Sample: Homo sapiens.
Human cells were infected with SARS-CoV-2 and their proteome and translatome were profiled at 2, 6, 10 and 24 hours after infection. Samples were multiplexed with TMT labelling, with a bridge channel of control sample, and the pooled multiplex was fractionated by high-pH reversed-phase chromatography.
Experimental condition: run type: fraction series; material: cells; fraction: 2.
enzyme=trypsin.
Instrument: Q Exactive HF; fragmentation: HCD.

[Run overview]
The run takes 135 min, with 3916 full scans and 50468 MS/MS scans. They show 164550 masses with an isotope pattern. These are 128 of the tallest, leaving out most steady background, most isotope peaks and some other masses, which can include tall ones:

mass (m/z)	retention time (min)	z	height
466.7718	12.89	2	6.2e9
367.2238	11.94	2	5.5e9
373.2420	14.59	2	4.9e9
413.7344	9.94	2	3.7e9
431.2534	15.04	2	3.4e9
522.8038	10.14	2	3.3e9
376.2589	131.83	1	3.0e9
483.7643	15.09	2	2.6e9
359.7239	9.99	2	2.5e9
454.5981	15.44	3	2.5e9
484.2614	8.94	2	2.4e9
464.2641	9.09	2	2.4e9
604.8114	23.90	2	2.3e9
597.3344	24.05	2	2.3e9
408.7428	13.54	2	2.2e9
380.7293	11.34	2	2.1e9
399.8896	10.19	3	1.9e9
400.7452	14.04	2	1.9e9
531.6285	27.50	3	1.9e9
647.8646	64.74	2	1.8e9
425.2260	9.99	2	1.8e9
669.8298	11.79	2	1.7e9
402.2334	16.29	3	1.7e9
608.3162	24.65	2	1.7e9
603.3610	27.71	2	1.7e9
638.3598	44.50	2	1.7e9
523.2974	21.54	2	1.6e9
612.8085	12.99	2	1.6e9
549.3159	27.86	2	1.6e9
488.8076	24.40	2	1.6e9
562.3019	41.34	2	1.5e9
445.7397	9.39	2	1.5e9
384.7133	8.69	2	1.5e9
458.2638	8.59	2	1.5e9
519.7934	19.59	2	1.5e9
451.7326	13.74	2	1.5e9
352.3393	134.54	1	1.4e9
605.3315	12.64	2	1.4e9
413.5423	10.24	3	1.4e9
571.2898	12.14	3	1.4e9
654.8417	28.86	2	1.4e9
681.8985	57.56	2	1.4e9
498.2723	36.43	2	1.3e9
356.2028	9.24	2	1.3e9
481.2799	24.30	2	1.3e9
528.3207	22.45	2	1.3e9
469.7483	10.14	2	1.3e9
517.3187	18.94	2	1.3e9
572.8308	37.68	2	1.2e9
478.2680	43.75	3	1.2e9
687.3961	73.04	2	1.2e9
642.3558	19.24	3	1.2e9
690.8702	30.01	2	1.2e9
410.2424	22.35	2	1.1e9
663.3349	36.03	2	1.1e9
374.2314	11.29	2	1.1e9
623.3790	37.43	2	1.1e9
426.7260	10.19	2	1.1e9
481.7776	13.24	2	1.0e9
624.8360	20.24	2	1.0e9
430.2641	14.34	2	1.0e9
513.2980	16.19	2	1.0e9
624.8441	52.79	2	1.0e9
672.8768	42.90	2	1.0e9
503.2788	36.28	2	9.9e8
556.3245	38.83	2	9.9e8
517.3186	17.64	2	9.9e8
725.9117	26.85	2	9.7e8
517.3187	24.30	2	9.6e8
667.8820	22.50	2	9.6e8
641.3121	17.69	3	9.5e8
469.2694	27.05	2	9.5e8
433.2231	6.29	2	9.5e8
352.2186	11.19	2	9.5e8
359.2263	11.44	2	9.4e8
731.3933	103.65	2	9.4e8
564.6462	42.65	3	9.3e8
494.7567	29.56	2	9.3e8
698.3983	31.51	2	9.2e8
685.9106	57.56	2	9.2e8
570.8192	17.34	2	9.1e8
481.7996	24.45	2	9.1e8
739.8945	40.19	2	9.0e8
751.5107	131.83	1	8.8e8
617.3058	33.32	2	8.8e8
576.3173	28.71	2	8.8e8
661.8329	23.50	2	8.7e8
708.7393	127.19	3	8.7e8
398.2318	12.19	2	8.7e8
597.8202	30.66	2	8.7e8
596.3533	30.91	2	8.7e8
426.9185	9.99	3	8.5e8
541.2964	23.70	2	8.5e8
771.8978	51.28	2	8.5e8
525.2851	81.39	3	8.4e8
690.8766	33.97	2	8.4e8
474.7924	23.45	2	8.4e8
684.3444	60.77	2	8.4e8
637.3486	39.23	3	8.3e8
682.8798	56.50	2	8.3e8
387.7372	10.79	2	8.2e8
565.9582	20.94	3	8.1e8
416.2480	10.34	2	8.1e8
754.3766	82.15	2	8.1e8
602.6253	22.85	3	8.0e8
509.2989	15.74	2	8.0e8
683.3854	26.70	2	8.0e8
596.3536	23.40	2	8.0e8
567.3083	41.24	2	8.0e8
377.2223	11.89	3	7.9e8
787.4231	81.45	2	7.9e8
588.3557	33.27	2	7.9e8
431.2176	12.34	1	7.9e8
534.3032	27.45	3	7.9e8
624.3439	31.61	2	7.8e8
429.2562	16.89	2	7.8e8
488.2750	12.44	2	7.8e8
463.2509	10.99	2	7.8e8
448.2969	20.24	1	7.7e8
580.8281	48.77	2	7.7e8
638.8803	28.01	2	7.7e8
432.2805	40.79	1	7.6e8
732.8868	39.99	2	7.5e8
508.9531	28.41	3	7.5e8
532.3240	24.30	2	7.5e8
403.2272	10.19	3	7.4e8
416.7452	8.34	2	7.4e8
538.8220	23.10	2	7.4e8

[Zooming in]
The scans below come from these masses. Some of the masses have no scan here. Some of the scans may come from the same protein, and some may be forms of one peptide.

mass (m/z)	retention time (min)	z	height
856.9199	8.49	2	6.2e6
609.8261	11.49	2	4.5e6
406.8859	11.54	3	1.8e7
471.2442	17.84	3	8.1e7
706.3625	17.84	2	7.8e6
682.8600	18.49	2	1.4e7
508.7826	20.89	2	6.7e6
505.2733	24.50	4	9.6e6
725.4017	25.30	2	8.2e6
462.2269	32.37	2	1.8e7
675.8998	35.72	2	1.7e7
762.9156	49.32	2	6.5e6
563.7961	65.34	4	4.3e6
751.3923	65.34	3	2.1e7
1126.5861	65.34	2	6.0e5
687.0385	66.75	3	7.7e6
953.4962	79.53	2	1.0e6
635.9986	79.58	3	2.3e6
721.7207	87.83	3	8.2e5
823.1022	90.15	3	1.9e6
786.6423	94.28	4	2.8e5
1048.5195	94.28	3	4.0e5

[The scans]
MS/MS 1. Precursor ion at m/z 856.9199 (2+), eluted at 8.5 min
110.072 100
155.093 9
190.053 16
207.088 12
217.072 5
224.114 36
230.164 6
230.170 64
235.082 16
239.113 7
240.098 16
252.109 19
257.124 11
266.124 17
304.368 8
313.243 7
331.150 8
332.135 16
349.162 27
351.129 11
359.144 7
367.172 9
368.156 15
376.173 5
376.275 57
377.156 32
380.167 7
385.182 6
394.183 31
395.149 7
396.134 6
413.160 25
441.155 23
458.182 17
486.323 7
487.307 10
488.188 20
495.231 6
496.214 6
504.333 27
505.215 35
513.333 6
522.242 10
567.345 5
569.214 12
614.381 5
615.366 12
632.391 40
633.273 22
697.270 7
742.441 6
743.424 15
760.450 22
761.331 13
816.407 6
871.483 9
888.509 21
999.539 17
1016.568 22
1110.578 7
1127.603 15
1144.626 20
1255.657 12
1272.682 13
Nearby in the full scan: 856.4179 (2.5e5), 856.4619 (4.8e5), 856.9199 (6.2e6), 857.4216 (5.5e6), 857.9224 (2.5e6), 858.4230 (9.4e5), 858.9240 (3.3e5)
Peptide: (ac)-M(ox)NHQQQQQQQK(tmt) 99%
From: Ubiquitin carboxyl-terminal hydrolase 7 (USP7, Q93009)
Annotation:
110.072 imm(H)
190.053 b1
224.114 internal-NH-CO
230.170 intact tag
240.098 b2-CH4SO
252.109 internal-NH
257.124 internal-QQ
266.124 internal-HQ
376.275 y1
377.156 b3-CH4SO
380.167 internal-NHQ
385.182 internal-QQQ
394.183 internal-HQQ
413.160 a3
441.155 b3
486.323 y2-H2O
487.307 y2-NH3
504.333 y2
505.215 b4-CH4SO
522.242 internal-HQQQ
569.214 b4
614.381 y3-H2O
615.366 y3-NH3
632.391 y3
633.273 b5-CH4SO
697.270 b5
742.441 y4-H2O
743.424 y4-NH3
760.450 y4
761.331 b6-CH4SO
871.483 y5-NH3
888.509 y5
999.539 y6-NH3
1016.568 y6
1127.603 y7-NH3
1144.626 y7
1255.657 y8-NH3
1272.682 y8

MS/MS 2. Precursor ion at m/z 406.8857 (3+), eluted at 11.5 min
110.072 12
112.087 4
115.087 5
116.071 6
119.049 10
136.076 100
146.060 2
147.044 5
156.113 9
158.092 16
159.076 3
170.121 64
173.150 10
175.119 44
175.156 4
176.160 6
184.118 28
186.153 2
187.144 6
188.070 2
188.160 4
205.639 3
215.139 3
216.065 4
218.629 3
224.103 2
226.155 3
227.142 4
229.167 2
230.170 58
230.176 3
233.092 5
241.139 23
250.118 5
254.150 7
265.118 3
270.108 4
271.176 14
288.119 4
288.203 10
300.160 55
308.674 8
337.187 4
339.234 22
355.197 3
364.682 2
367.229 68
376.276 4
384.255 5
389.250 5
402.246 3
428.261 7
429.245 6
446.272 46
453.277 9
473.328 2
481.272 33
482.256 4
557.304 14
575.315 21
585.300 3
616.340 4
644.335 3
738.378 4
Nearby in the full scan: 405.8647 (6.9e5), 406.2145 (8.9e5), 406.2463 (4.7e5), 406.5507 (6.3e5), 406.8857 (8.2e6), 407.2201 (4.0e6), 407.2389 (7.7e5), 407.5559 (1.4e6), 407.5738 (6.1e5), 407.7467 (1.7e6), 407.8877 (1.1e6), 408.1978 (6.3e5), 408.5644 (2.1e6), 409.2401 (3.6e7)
Peptide: (tmt)-HNYEGTLR 99%
From: Ubiquitin carboxyl-terminal hydrolase 7 (USP7, Q93009)
Annotation:
110.072 imm(H)
112.087 imm(R-NH3)
136.076 imm(Y)
158.092 y1-NH3
159.076 internal-GT
175.119 y1
184.118 b1^2
187.144 internal-TL-CO
215.139 internal-TL
230.170 intact tag
241.139 b2^2
270.108 internal-EGT-H2O
271.176 y2-NH3
288.119 internal-EGT
288.203 y2
339.234 a1
367.229 b1
389.250 y3
428.261 y4-H2O
429.245 y4-NH3
446.272 y4
453.277 a2
481.272 b2
557.304 y5-H2O
575.315 y5
616.340 a3
644.335 b3
738.378 y6

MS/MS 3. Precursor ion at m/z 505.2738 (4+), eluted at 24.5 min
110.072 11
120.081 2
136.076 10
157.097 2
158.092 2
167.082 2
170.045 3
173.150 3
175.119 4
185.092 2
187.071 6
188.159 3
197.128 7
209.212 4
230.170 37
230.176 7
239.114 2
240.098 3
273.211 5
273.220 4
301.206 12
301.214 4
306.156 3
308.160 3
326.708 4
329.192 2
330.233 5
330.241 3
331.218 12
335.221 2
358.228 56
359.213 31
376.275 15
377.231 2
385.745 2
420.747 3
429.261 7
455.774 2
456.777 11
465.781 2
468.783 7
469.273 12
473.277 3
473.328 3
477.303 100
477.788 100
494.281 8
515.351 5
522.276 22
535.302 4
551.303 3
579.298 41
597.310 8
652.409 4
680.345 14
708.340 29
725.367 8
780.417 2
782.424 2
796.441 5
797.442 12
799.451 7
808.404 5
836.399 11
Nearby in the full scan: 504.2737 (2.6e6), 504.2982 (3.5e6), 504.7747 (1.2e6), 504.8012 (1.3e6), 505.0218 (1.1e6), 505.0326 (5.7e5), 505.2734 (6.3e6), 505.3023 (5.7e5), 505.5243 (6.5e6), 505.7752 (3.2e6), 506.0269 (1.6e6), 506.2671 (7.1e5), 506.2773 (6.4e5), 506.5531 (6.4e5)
Peptide: (tmt)-EYGEQIDPSTHRK(tmt) 99%
From: Protein canopy homolog 2 (CNPY2, Q9Y2B0)
Annotation:
110.072 imm(H)
136.076 imm(Y)
157.097 internal-PS-CO
167.082 internal-PS-H2O
185.092 internal-PS
187.071 internal-GE
230.170 intact tag
239.114 internal-TH
326.708 y3-NH3^2
331.218 a1
335.221 y3^2
359.213 b1
376.275 y1
377.231 y4-NH3^2
385.745 y4^2
420.747 y5-NH3^2
429.261 y5^2
468.783 y6-H2O^2
469.273 y6-NH3^2
477.788 y6^2
494.281 a2
515.351 y2-NH3
522.276 b2
535.302 y7^2
551.303 a3
579.298 b3
652.409 y3-NH3
680.345 a4
708.340 b4
808.404 a5
836.399 b5

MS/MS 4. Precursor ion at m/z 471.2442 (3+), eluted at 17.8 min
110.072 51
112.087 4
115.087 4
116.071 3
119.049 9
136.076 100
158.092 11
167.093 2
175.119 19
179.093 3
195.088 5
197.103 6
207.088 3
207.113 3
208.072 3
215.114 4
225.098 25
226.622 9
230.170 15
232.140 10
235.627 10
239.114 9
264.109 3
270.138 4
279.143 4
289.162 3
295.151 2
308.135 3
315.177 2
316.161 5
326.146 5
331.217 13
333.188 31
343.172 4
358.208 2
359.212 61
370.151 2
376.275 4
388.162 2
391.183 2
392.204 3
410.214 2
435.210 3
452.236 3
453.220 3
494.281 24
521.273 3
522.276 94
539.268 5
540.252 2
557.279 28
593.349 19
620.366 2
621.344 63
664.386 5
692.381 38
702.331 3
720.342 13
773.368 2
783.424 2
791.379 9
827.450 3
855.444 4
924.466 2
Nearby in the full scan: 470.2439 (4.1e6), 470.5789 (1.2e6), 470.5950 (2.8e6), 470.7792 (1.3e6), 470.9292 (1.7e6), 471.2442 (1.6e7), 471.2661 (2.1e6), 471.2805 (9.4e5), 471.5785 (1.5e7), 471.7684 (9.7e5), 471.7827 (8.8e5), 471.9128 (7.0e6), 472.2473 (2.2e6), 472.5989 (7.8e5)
Peptide: (tmt)-EYVAYSHTGR 99%
From: Endoplasmic reticulum-Golgi intermediate compartment protein 1 (ERGIC1, Q969X5)
Annotation:
110.072 imm(H)
112.087 imm(R-NH3)
136.076 imm(Y)
158.092 y1-NH3
175.119 y1
197.103 internal-SH-CO
207.088 internal-SH-H2O
215.114 y2-NH3
225.098 internal-SH
226.622 y4-H2O^2
230.170 intact tag
232.140 y2
235.627 y4^2
239.114 internal-HT
270.138 y5-H2O^2
279.143 y5^2
308.135 internal-SHT-H2O
315.177 y3-H2O
316.161 y3-NH3
326.146 internal-SHT
331.217 a1
333.188 y3
359.212 b1
370.151 internal-YSH-H2O
388.162 internal-YSH
452.236 y4-H2O
453.220 y4-NH3
494.281 a2
522.276 b2
539.268 y5-H2O
540.252 y5-NH3
557.279 y5
593.349 a3
621.344 b3
664.386 a4
692.381 b4
702.331 y6-H2O
720.342 y6
773.368 y7-H2O
791.379 y7
827.450 a5
855.444 b5
924.466 b6-H2O

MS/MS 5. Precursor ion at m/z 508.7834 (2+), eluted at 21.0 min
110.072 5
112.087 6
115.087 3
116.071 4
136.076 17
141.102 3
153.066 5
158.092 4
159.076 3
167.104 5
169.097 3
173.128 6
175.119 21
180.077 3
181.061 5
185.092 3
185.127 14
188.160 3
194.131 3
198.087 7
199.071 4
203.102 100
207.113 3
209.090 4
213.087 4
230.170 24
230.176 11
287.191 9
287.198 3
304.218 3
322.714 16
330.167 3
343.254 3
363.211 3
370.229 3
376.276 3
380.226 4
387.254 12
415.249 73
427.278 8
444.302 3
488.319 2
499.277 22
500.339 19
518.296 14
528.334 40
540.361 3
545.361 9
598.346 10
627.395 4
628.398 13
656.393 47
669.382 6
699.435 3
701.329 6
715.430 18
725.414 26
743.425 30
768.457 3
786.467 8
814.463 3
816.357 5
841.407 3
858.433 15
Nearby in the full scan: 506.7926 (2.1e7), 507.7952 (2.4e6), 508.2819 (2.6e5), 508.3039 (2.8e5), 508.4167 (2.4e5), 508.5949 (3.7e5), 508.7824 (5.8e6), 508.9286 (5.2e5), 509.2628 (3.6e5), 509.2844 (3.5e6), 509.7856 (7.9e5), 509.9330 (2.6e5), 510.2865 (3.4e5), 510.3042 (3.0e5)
Peptide: (tmt)-GQLQSAPS 95%
From: Biogenesis of lysosome-related organelles complex 1 subunit 1 (BLOC1S1, P78537)
Annotation:
141.102 internal-AP-CO
159.076 internal-SA
169.097 internal-AP
185.092 y2-H2O
203.102 y2
230.170 intact tag
287.191 b1
387.254 a2
415.249 b2
500.339 a3
528.334 b3
628.398 a4
656.393 b4
715.430 a5
725.414 b5-H2O
743.425 b5
786.467 a6
814.463 b6

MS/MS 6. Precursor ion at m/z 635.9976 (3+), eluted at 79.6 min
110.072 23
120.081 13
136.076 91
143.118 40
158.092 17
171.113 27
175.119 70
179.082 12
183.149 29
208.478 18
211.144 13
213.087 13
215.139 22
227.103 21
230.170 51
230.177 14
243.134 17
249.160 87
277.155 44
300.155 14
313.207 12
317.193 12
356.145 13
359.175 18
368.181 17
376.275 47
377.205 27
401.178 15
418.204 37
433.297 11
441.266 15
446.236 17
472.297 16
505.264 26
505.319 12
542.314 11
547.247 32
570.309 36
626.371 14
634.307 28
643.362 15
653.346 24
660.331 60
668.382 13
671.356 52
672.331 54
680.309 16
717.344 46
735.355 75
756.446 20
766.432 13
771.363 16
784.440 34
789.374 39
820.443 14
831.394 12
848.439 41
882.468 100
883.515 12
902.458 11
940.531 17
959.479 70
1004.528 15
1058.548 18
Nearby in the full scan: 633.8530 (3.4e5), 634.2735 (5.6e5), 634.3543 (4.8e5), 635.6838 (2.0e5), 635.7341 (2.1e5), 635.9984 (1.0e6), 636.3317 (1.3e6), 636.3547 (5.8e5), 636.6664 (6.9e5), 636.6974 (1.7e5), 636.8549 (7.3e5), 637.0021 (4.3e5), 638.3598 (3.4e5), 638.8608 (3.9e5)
Peptide: (tmt)-M(ox)QETLVGLELENER 99%
From: Mitotic spindle assembly checkpoint protein MAD1 (MAD1L1, Q9Y6D9)
Annotation:
158.092 y1-NH3
175.119 y1
230.170 intact tag
300.155 internal-GLE
377.205 b1
401.178 y3-NH3
418.204 y3
441.266 b2-CH4SO
505.264 b2
547.247 y4
570.309 b3-CH4SO
634.307 b3
660.331 y5
671.356 b4-CH4SO
717.344 b4-H2O
735.355 b4
771.363 y6-H2O
784.440 b5-CH4SO
789.374 y6
820.443 a5
848.439 b5
883.515 b6-CH4SO
902.458 y7
940.531 b7-CH4SO
959.479 y8
1004.528 b7
1058.548 y9

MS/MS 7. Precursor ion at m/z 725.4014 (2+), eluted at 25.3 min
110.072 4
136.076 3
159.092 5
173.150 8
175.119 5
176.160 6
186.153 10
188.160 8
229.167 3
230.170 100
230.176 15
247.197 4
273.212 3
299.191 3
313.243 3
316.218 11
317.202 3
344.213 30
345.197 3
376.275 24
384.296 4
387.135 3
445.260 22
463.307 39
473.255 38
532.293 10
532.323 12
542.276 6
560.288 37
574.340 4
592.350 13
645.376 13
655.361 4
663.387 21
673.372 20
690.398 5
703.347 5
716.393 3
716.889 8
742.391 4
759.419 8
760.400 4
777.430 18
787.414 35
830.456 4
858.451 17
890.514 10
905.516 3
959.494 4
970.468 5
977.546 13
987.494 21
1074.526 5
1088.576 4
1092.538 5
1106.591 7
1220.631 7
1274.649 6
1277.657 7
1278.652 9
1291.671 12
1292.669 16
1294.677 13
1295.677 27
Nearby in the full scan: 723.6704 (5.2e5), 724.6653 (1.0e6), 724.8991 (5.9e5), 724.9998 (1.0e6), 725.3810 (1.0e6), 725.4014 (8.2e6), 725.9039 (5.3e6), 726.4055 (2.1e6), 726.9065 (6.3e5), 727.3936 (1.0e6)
Peptide: (tmt)-NESLNAESK(tmt) 99%
From: Putative E3 ubiquitin-protein ligase UBR7 (UBR7, Q8N806)
Annotation:
230.170 intact tag
316.218 a1
344.213 b1
376.275 y1
445.260 a2
463.307 y2
473.255 b2
532.293 a3
542.276 b3-H2O
560.288 b3
574.340 y3-H2O
592.350 y3
645.376 y4-H2O
655.361 b4-H2O
663.387 y4
673.372 b4
716.393 p-H2O^2
716.889 p-NH3^2
759.419 y5-H2O
760.400 y5-NH3
777.430 y5
787.414 b5
830.456 a6
858.451 b6
890.514 y6
959.494 a7
970.468 b7-NH3
977.546 y7
987.494 b7
1074.526 b8
1088.576 y8-H2O
1106.591 y8

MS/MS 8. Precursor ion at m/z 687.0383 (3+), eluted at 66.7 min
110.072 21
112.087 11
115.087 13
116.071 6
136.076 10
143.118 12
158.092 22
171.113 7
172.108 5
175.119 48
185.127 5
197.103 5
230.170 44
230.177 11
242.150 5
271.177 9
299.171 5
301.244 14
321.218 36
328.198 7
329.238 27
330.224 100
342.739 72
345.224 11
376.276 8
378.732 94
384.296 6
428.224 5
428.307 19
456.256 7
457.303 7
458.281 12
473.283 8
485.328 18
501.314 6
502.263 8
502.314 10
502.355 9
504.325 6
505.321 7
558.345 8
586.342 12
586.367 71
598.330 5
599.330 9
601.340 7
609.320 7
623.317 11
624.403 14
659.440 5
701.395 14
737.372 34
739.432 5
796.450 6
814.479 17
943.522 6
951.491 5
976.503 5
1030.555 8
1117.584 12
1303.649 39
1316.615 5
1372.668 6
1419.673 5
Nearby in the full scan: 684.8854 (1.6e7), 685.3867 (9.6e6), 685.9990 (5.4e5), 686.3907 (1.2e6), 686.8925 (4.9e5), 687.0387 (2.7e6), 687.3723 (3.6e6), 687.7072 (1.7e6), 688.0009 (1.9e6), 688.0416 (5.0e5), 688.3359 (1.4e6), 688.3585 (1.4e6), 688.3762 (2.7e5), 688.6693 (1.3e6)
Peptide: (tmt)-VVGRN(deam)GESSELDLQGIR 99%
From: Protein canopy homolog 2 (CNPY2, Q9Y2B0)
Annotation:
112.087 imm(R-NH3)
143.118 internal-GI-CO
158.092 y1-NH3
171.113 internal-GI
175.119 y1
230.170 intact tag
242.150 internal-LQ
271.177 y2-NH3
299.171 internal-LQG
301.244 a1
321.218 b4^2
328.198 y3-NH3
329.238 b1
345.224 y3
378.732 b5^2
428.224 internal-VGRN(deam)
428.307 b2
456.256 y4-NH3
473.283 y4
485.328 b3
586.367 y5
623.317 b10^2
624.403 b4-NH3
701.395 y6
737.372 b12^2
739.432 b5-NH3
796.450 b6-NH3
814.479 y7
943.522 y8
1030.555 y9
1117.584 y10
1303.649 y12

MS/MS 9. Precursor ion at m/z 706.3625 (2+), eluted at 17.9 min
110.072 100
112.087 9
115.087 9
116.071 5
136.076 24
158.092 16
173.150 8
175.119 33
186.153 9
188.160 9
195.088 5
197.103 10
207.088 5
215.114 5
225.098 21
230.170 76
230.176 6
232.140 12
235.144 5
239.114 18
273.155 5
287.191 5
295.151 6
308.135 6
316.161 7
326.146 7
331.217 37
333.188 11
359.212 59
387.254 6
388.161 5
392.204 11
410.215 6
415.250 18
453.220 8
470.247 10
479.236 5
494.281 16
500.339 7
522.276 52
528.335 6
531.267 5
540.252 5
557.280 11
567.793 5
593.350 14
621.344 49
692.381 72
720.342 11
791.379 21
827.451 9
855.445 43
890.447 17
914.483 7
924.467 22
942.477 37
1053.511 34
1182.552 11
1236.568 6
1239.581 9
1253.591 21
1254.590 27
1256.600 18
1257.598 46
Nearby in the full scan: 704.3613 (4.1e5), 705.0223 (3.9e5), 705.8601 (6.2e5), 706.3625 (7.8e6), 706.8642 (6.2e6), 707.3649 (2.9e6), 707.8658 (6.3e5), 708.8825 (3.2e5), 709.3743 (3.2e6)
The same neutral mass as scan 4, in a different charge state and at about the same time. Shared peaks include scan 4's b4, b5, y1, y2, y3, y5, y6 and y7.
Peptide: (tmt)-EYVAYSHTGR 99%
From: Endoplasmic reticulum-Golgi intermediate compartment protein 1 (ERGIC1, Q969X5)
Annotation:
110.072 imm(H)
112.087 imm(R-NH3)
136.076 imm(Y)
158.092 y1-NH3
175.119 y1
197.103 internal-SH-CO
207.088 internal-SH-H2O
215.114 y2-NH3
225.098 internal-SH
230.170 intact tag
232.140 y2
239.114 internal-HT
308.135 internal-SHT-H2O
316.161 y3-NH3
326.146 internal-SHT
331.217 a1
333.188 y3
359.212 b1
388.161 internal-YSH
453.220 y4-NH3
470.247 y4
494.281 a2
522.276 b2
531.267 b7-H2O^2
540.252 y5-NH3
557.280 y5
593.350 a3
621.344 b3
692.381 b4
720.342 y6
791.379 y7
827.451 a5
855.445 b5
890.447 y8
914.483 a6
924.467 b6-H2O
942.477 b6
1053.511 y9

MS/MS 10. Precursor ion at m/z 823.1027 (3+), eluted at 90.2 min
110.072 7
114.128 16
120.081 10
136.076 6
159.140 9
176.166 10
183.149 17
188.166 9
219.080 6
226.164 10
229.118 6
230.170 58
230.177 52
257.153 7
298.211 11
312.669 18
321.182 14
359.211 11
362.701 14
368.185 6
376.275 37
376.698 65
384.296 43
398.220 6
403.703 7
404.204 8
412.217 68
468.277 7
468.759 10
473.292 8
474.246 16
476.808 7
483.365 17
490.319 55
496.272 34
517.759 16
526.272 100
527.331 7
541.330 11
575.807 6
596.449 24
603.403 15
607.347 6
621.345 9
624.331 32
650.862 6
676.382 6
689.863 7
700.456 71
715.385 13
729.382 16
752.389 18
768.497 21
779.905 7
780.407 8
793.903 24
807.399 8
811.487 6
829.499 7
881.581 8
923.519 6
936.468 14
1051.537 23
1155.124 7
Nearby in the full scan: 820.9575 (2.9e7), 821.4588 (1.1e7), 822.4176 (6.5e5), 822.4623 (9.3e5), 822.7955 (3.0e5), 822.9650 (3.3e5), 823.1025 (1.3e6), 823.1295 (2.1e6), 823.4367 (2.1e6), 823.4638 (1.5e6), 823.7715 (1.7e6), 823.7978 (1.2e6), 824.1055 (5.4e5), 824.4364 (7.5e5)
Peptide: (tmt)-EHQQALDVLDMEEPINK(tmt) 99%
From: Cell division cycle protein 16 homolog (CDC16, Q13042)
Annotation:
110.072 imm(H)
229.118 internal-LD
230.170 intact tag
312.669 b3^2
359.211 b1
368.185 b4-NH3^2
376.275 y1
376.698 b4^2
403.703 b5-NH3^2
412.217 b5^2
468.277 a2
468.759 b6^2
473.292 y2-NH3
490.319 y2
496.272 b2
517.759 b7-NH3^2
526.272 b7^2
575.807 b8^2
603.403 y3
624.331 b3
689.863 b10^2
700.456 y4
752.389 b4
811.487 y5-H2O
829.499 y5
1051.537 b7

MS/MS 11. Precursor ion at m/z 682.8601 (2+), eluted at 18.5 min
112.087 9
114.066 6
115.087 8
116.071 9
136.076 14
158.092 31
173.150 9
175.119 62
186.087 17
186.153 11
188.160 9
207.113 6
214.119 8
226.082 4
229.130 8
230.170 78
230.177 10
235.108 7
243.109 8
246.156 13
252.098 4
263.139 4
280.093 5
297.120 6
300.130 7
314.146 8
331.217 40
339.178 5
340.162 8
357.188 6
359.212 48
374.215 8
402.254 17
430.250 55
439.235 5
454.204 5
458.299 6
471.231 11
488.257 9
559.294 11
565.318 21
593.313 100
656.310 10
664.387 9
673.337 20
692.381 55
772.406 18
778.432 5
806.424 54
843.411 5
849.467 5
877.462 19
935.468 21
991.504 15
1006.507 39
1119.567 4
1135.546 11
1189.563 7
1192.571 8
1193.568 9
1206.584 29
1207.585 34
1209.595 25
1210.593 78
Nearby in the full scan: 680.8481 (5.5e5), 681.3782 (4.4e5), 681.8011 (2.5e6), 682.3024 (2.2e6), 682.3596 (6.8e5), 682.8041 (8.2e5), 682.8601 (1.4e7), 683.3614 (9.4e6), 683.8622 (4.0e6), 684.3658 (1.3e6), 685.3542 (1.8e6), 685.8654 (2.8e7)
Peptide: (tmt)-EAYVNANQAR 99%
From: Mini-chromosome maintenance complex-binding protein (MCMBP, Q9BTE3)
Annotation:
112.087 imm(R-NH3)
136.076 imm(Y)
158.092 y1-NH3
175.119 y1
186.087 internal-NA
207.113 internal-AY-CO
214.119 internal-VN
229.130 y2-NH3
230.170 intact tag
235.108 internal-AY
243.109 internal-NQ
246.156 y2
263.139 internal-YV
300.130 internal-NAN
314.146 internal-ANQ
331.217 a1
357.188 y3-NH3
359.212 b1
374.215 y3
402.254 a2
430.250 b2
471.231 y4-NH3
488.257 y4
559.294 y5
565.318 a3
593.313 b3
656.310 y6-NH3
664.387 a4
673.337 y6
692.381 b4
772.406 y7
778.432 a5
806.424 b5
849.467 a6
877.462 b6
935.468 y8
991.504 b7
1006.507 y9
1119.567 b8

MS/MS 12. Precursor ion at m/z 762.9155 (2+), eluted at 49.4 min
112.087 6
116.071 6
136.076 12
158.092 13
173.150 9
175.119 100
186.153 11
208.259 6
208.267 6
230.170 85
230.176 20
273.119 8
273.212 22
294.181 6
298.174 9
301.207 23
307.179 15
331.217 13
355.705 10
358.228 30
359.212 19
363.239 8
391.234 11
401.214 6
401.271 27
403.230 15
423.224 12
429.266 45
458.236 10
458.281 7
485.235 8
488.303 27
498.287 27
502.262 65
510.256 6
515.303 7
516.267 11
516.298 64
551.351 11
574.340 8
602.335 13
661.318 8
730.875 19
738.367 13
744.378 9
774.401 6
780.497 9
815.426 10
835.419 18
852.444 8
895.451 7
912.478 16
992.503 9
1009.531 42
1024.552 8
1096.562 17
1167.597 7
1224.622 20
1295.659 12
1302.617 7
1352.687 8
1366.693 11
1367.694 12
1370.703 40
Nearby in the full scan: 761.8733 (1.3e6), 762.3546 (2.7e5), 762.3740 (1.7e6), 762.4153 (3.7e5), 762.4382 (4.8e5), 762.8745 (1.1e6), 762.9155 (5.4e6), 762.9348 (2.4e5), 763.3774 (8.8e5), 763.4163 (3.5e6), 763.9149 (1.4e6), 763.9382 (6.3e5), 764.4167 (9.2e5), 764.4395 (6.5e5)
Peptide: (tmt)-AGASPPPVSELDR 99%
From: Transmembrane protein 160 (TMEM160, Q9NX00)
Annotation:
112.087 imm(R-NH3)
158.092 y1-NH3
175.119 y1
230.170 intact tag
273.119 y2-NH3
273.212 a1
294.181 internal-PPV
301.207 b1
358.228 b2
391.234 internal-PPPV
401.271 a3
403.230 y3
429.266 b3
488.303 a4
498.287 b4-H2O
510.256 internal-PPVSE
516.298 b4
815.426 y7
895.451 y8-NH3
912.478 y8
992.503 y9-NH3
1009.531 y9
1096.562 y10
1167.597 y11
1224.622 y12

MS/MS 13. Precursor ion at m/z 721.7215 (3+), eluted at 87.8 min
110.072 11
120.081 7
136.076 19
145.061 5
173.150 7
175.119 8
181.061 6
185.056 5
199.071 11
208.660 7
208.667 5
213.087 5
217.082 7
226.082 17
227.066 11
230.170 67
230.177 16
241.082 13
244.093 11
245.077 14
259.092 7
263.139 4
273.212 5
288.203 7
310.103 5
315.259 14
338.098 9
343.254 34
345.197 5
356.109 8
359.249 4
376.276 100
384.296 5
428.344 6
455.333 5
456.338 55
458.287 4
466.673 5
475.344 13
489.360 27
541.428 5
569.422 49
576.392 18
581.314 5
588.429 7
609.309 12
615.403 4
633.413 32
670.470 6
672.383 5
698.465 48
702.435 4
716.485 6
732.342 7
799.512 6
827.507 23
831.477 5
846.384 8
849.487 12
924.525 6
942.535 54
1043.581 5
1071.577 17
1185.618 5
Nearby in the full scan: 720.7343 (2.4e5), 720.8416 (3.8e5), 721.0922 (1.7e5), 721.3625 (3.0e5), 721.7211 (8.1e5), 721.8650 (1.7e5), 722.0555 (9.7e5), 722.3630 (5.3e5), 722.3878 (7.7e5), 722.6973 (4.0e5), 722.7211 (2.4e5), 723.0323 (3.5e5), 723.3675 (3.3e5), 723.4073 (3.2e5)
Peptide: (tmt)-LLLEEDENEESGSIK(tmt) 99%
From: DnaJ homolog subfamily C member 13 (DNAJC13, O75165)
Annotation:
145.061 internal-SG
199.071 internal-ES-H2O
217.082 internal-ES
226.082 internal-EN-H2O
227.066 internal-ED-H2O
230.170 intact tag
241.082 internal-EE-H2O
244.093 internal-EN
245.077 internal-ED
259.092 internal-EE
315.259 a1
343.254 b1
359.249 y1-NH3
376.276 y1
428.344 a2
456.338 b2
489.360 y2
541.428 a3
569.422 b3
576.392 y3
615.403 y4-H2O
633.413 y4
670.470 a4
698.465 b4
702.435 y5-H2O
799.512 a5
827.507 b5
831.477 y6-H2O
849.487 y6
924.525 b6-H2O
942.535 b6
1043.581 a7
1071.577 b7
1185.618 b8

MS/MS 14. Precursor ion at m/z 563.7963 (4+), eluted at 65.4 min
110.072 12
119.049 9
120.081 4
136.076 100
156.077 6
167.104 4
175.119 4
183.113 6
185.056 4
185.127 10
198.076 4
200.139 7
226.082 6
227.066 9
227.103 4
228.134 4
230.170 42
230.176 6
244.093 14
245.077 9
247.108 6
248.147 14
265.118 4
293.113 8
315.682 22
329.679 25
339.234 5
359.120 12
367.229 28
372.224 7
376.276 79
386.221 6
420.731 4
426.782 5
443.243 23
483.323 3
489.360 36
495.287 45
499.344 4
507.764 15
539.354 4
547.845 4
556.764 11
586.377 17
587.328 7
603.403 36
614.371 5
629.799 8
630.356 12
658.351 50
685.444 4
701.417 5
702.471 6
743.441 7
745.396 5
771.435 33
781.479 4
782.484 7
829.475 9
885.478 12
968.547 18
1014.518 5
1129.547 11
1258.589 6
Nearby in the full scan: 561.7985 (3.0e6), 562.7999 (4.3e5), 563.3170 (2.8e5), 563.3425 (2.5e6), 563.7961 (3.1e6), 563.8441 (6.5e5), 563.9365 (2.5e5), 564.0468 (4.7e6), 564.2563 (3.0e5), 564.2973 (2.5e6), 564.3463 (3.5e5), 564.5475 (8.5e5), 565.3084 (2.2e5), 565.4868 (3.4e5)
Peptide: (tmt)-HQYINEDEYEVNLK(tmt) 99%
From: Ubiquitin carboxyl-terminal hydrolase 7 (USP7, Q93009)
Annotation:
110.072 imm(H)
136.076 imm(Y)
200.139 internal-IN-CO
226.082 internal-NE-H2O
227.066 internal-ED-H2O
228.134 internal-IN
230.170 intact tag
244.093 internal-NE
245.077 internal-ED
248.147 b2^2
265.118 internal-EY-CO
293.113 internal-EY
329.679 b3^2
339.234 a1
359.120 internal-NED
367.229 b1
376.276 y1
386.221 b4^2
443.243 b5^2
489.360 y2
495.287 b2
507.764 b6^2
556.764 b7-NH3^2
586.377 y3-NH3
603.403 y3
629.799 b8^2
630.356 a3
658.351 b3
685.444 y4-NH3
702.471 y4
743.441 a4
771.435 b4
885.478 b5
1014.518 b6
1129.547 b7
1258.589 b8

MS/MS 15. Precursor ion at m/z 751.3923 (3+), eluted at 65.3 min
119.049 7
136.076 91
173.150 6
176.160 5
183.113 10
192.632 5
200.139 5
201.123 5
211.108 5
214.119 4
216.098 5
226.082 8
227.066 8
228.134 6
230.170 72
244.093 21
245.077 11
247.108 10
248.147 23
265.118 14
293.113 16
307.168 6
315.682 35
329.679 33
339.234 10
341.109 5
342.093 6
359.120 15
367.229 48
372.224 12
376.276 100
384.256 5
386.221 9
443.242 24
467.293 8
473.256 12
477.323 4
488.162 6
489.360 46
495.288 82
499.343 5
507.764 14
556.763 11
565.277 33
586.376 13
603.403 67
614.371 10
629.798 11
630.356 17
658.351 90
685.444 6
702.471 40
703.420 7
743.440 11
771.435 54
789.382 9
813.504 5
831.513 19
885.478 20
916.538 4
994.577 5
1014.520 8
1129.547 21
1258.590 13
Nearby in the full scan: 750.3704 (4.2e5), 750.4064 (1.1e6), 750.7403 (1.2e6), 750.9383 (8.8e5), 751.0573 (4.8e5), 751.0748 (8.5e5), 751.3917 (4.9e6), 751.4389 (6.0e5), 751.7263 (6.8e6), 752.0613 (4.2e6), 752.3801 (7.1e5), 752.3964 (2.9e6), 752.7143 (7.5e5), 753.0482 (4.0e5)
Same neutral mass as scan 14, in a different charge state and at about the same time. The peaks in common include that scan's b6^2, b7, b8, b8^2, y1, y2, y3 and y4.
Peptide: (tmt)-HQYINEDEYEVNLK(tmt) 99%
From: Ubiquitin carboxyl-terminal hydrolase 7 (USP7, Q93009)
Annotation:
136.076 imm(Y)
200.139 internal-IN-CO
214.119 internal-VN
216.098 internal-NE-CO
226.082 internal-NE-H2O
227.066 internal-ED-H2O
228.134 internal-IN
230.170 intact tag
244.093 internal-NE
245.077 internal-ED
248.147 b2^2
265.118 internal-EY-CO
293.113 internal-EY
329.679 b3^2
339.234 a1
341.109 internal-NED-H2O
359.120 internal-NED
367.229 b1
376.276 y1
386.221 b4^2
443.242 b5^2
467.293 a2
488.162 internal-NEDE
489.360 y2
495.288 b2
507.764 b6^2
556.763 b7-NH3^2
565.277 b7^2
586.376 y3-NH3
603.403 y3
629.798 b8^2
630.356 a3
658.351 b3
685.444 y4-NH3
702.471 y4
743.440 a4
771.435 b4
813.504 y5-H2O
831.513 y5
885.478 b5
994.577 y6
1014.520 b6
1129.547 b7
1258.590 b8

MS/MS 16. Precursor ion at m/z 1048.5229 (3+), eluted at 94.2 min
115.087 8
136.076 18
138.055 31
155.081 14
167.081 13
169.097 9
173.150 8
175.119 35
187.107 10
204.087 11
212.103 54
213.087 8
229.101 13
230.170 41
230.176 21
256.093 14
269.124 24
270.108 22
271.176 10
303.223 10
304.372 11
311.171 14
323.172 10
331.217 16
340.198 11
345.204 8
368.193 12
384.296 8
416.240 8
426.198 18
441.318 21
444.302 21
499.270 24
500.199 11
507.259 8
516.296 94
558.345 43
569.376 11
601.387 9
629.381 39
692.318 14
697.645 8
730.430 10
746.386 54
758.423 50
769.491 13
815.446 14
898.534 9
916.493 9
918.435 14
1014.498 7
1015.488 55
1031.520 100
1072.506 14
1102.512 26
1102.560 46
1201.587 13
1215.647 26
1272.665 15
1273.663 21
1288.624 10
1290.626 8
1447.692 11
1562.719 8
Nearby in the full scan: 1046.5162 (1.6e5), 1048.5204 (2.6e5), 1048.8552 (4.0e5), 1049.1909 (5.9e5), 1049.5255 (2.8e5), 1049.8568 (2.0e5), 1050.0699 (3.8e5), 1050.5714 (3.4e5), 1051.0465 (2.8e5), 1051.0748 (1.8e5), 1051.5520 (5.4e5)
Peptide: (tmt)-TLNAEGTDALGPNVDGTSVSPGDTEPMIR 99%
From: Cytospin-B (SPECC1, Q5M775)
Annotation:
155.081 internal-GP
169.097 internal-SV-H2O
175.119 y1
187.107 internal-SV
212.103 internal-PN
229.101 internal-PM
230.170 intact tag
269.124 internal-GPN
270.108 internal-PGD
271.176 y2-NH3
303.223 a1
311.171 internal-PNV
323.172 y5^2
331.217 b1
368.193 internal-GPNV
426.198 internal-PNVD
444.302 b2
499.270 y4-NH3
500.199 internal-PGDTE
516.296 y4
558.345 b3
601.387 a4
629.381 b4
730.430 a5
746.386 y6
758.423 b5
815.446 b6
916.493 b7
918.435 y8
1014.498 b8-NH3
1015.488 y9
1031.520 b8
1102.512 y10
1102.560 b9
1201.587 y11
1215.647 b10
1272.665 b11
1273.663 b11+i
1288.624 y12

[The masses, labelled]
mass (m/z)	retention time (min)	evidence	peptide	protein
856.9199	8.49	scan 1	(ac)-M(ox)NHQQQQQQQK(tmt)	USP7
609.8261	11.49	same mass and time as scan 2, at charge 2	(tmt)-HNYEGTLR	USP7
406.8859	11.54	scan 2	(tmt)-HNYEGTLR	USP7
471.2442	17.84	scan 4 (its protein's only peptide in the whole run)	(tmt)-EYVAYSHTGR	ERGIC1 (rests on one peptide)
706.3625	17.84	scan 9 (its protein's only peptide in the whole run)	(tmt)-EYVAYSHTGR	ERGIC1 (rests on one peptide)
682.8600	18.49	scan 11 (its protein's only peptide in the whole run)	(tmt)-EAYVNANQAR	MCMBP (rests on one peptide)
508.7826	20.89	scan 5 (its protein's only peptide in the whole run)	(tmt)-GQLQSAPS	BLOC1S1 (rests on one peptide)
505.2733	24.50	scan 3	(tmt)-EYGEQIDPSTHRK(tmt)	CNPY2
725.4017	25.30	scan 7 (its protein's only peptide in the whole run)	(tmt)-NESLNAESK(tmt)	UBR7 (rests on one peptide)
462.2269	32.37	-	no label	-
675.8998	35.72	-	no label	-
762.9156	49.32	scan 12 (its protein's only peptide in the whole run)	(tmt)-AGASPPPVSELDR	TMEM160 (rests on one peptide)
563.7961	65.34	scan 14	(tmt)-HQYINEDEYEVNLK(tmt)	USP7
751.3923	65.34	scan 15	(tmt)-HQYINEDEYEVNLK(tmt)	USP7
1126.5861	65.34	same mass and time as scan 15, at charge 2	(tmt)-HQYINEDEYEVNLK(tmt)	USP7
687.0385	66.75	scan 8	(tmt)-VVGRN(deam)GESSELDLQGIR	CNPY2
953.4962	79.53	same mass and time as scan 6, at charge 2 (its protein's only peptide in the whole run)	(tmt)-M(ox)QETLVGLELENER	MAD1L1 (rests on one peptide)
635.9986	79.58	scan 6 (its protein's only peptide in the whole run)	(tmt)-M(ox)QETLVGLELENER	MAD1L1 (rests on one peptide)
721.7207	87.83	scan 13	(tmt)-LLLEEDENEESGSIK(tmt)	DNAJC13
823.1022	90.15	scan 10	(tmt)-EHQQALDVLDMEEPINK(tmt)	CDC16
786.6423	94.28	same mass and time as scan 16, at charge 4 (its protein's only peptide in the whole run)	(tmt)-TLNAEGTDALGPNVDGTSVSPGDTEPMIR	SPECC1 (rests on one peptide)
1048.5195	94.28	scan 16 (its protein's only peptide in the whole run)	(tmt)-TLNAEGTDALGPNVDGTSVSPGDTEPMIR	SPECC1 (rests on one peptide)

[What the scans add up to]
- Scans 1, 2, 14 and 15: 3 peptides of Ubiquitin carboxyl-terminal hydrolase 7 (USP7, Q93009). These scans cover residues 1-11, 855-862 and 1048-1061 of its 1102 residues.
- Scans 3 and 8: 2 peptides of Protein canopy homolog 2 (CNPY2, Q9Y2B0). These scans cover residues 91-103 and 108-124 of its 182 residues.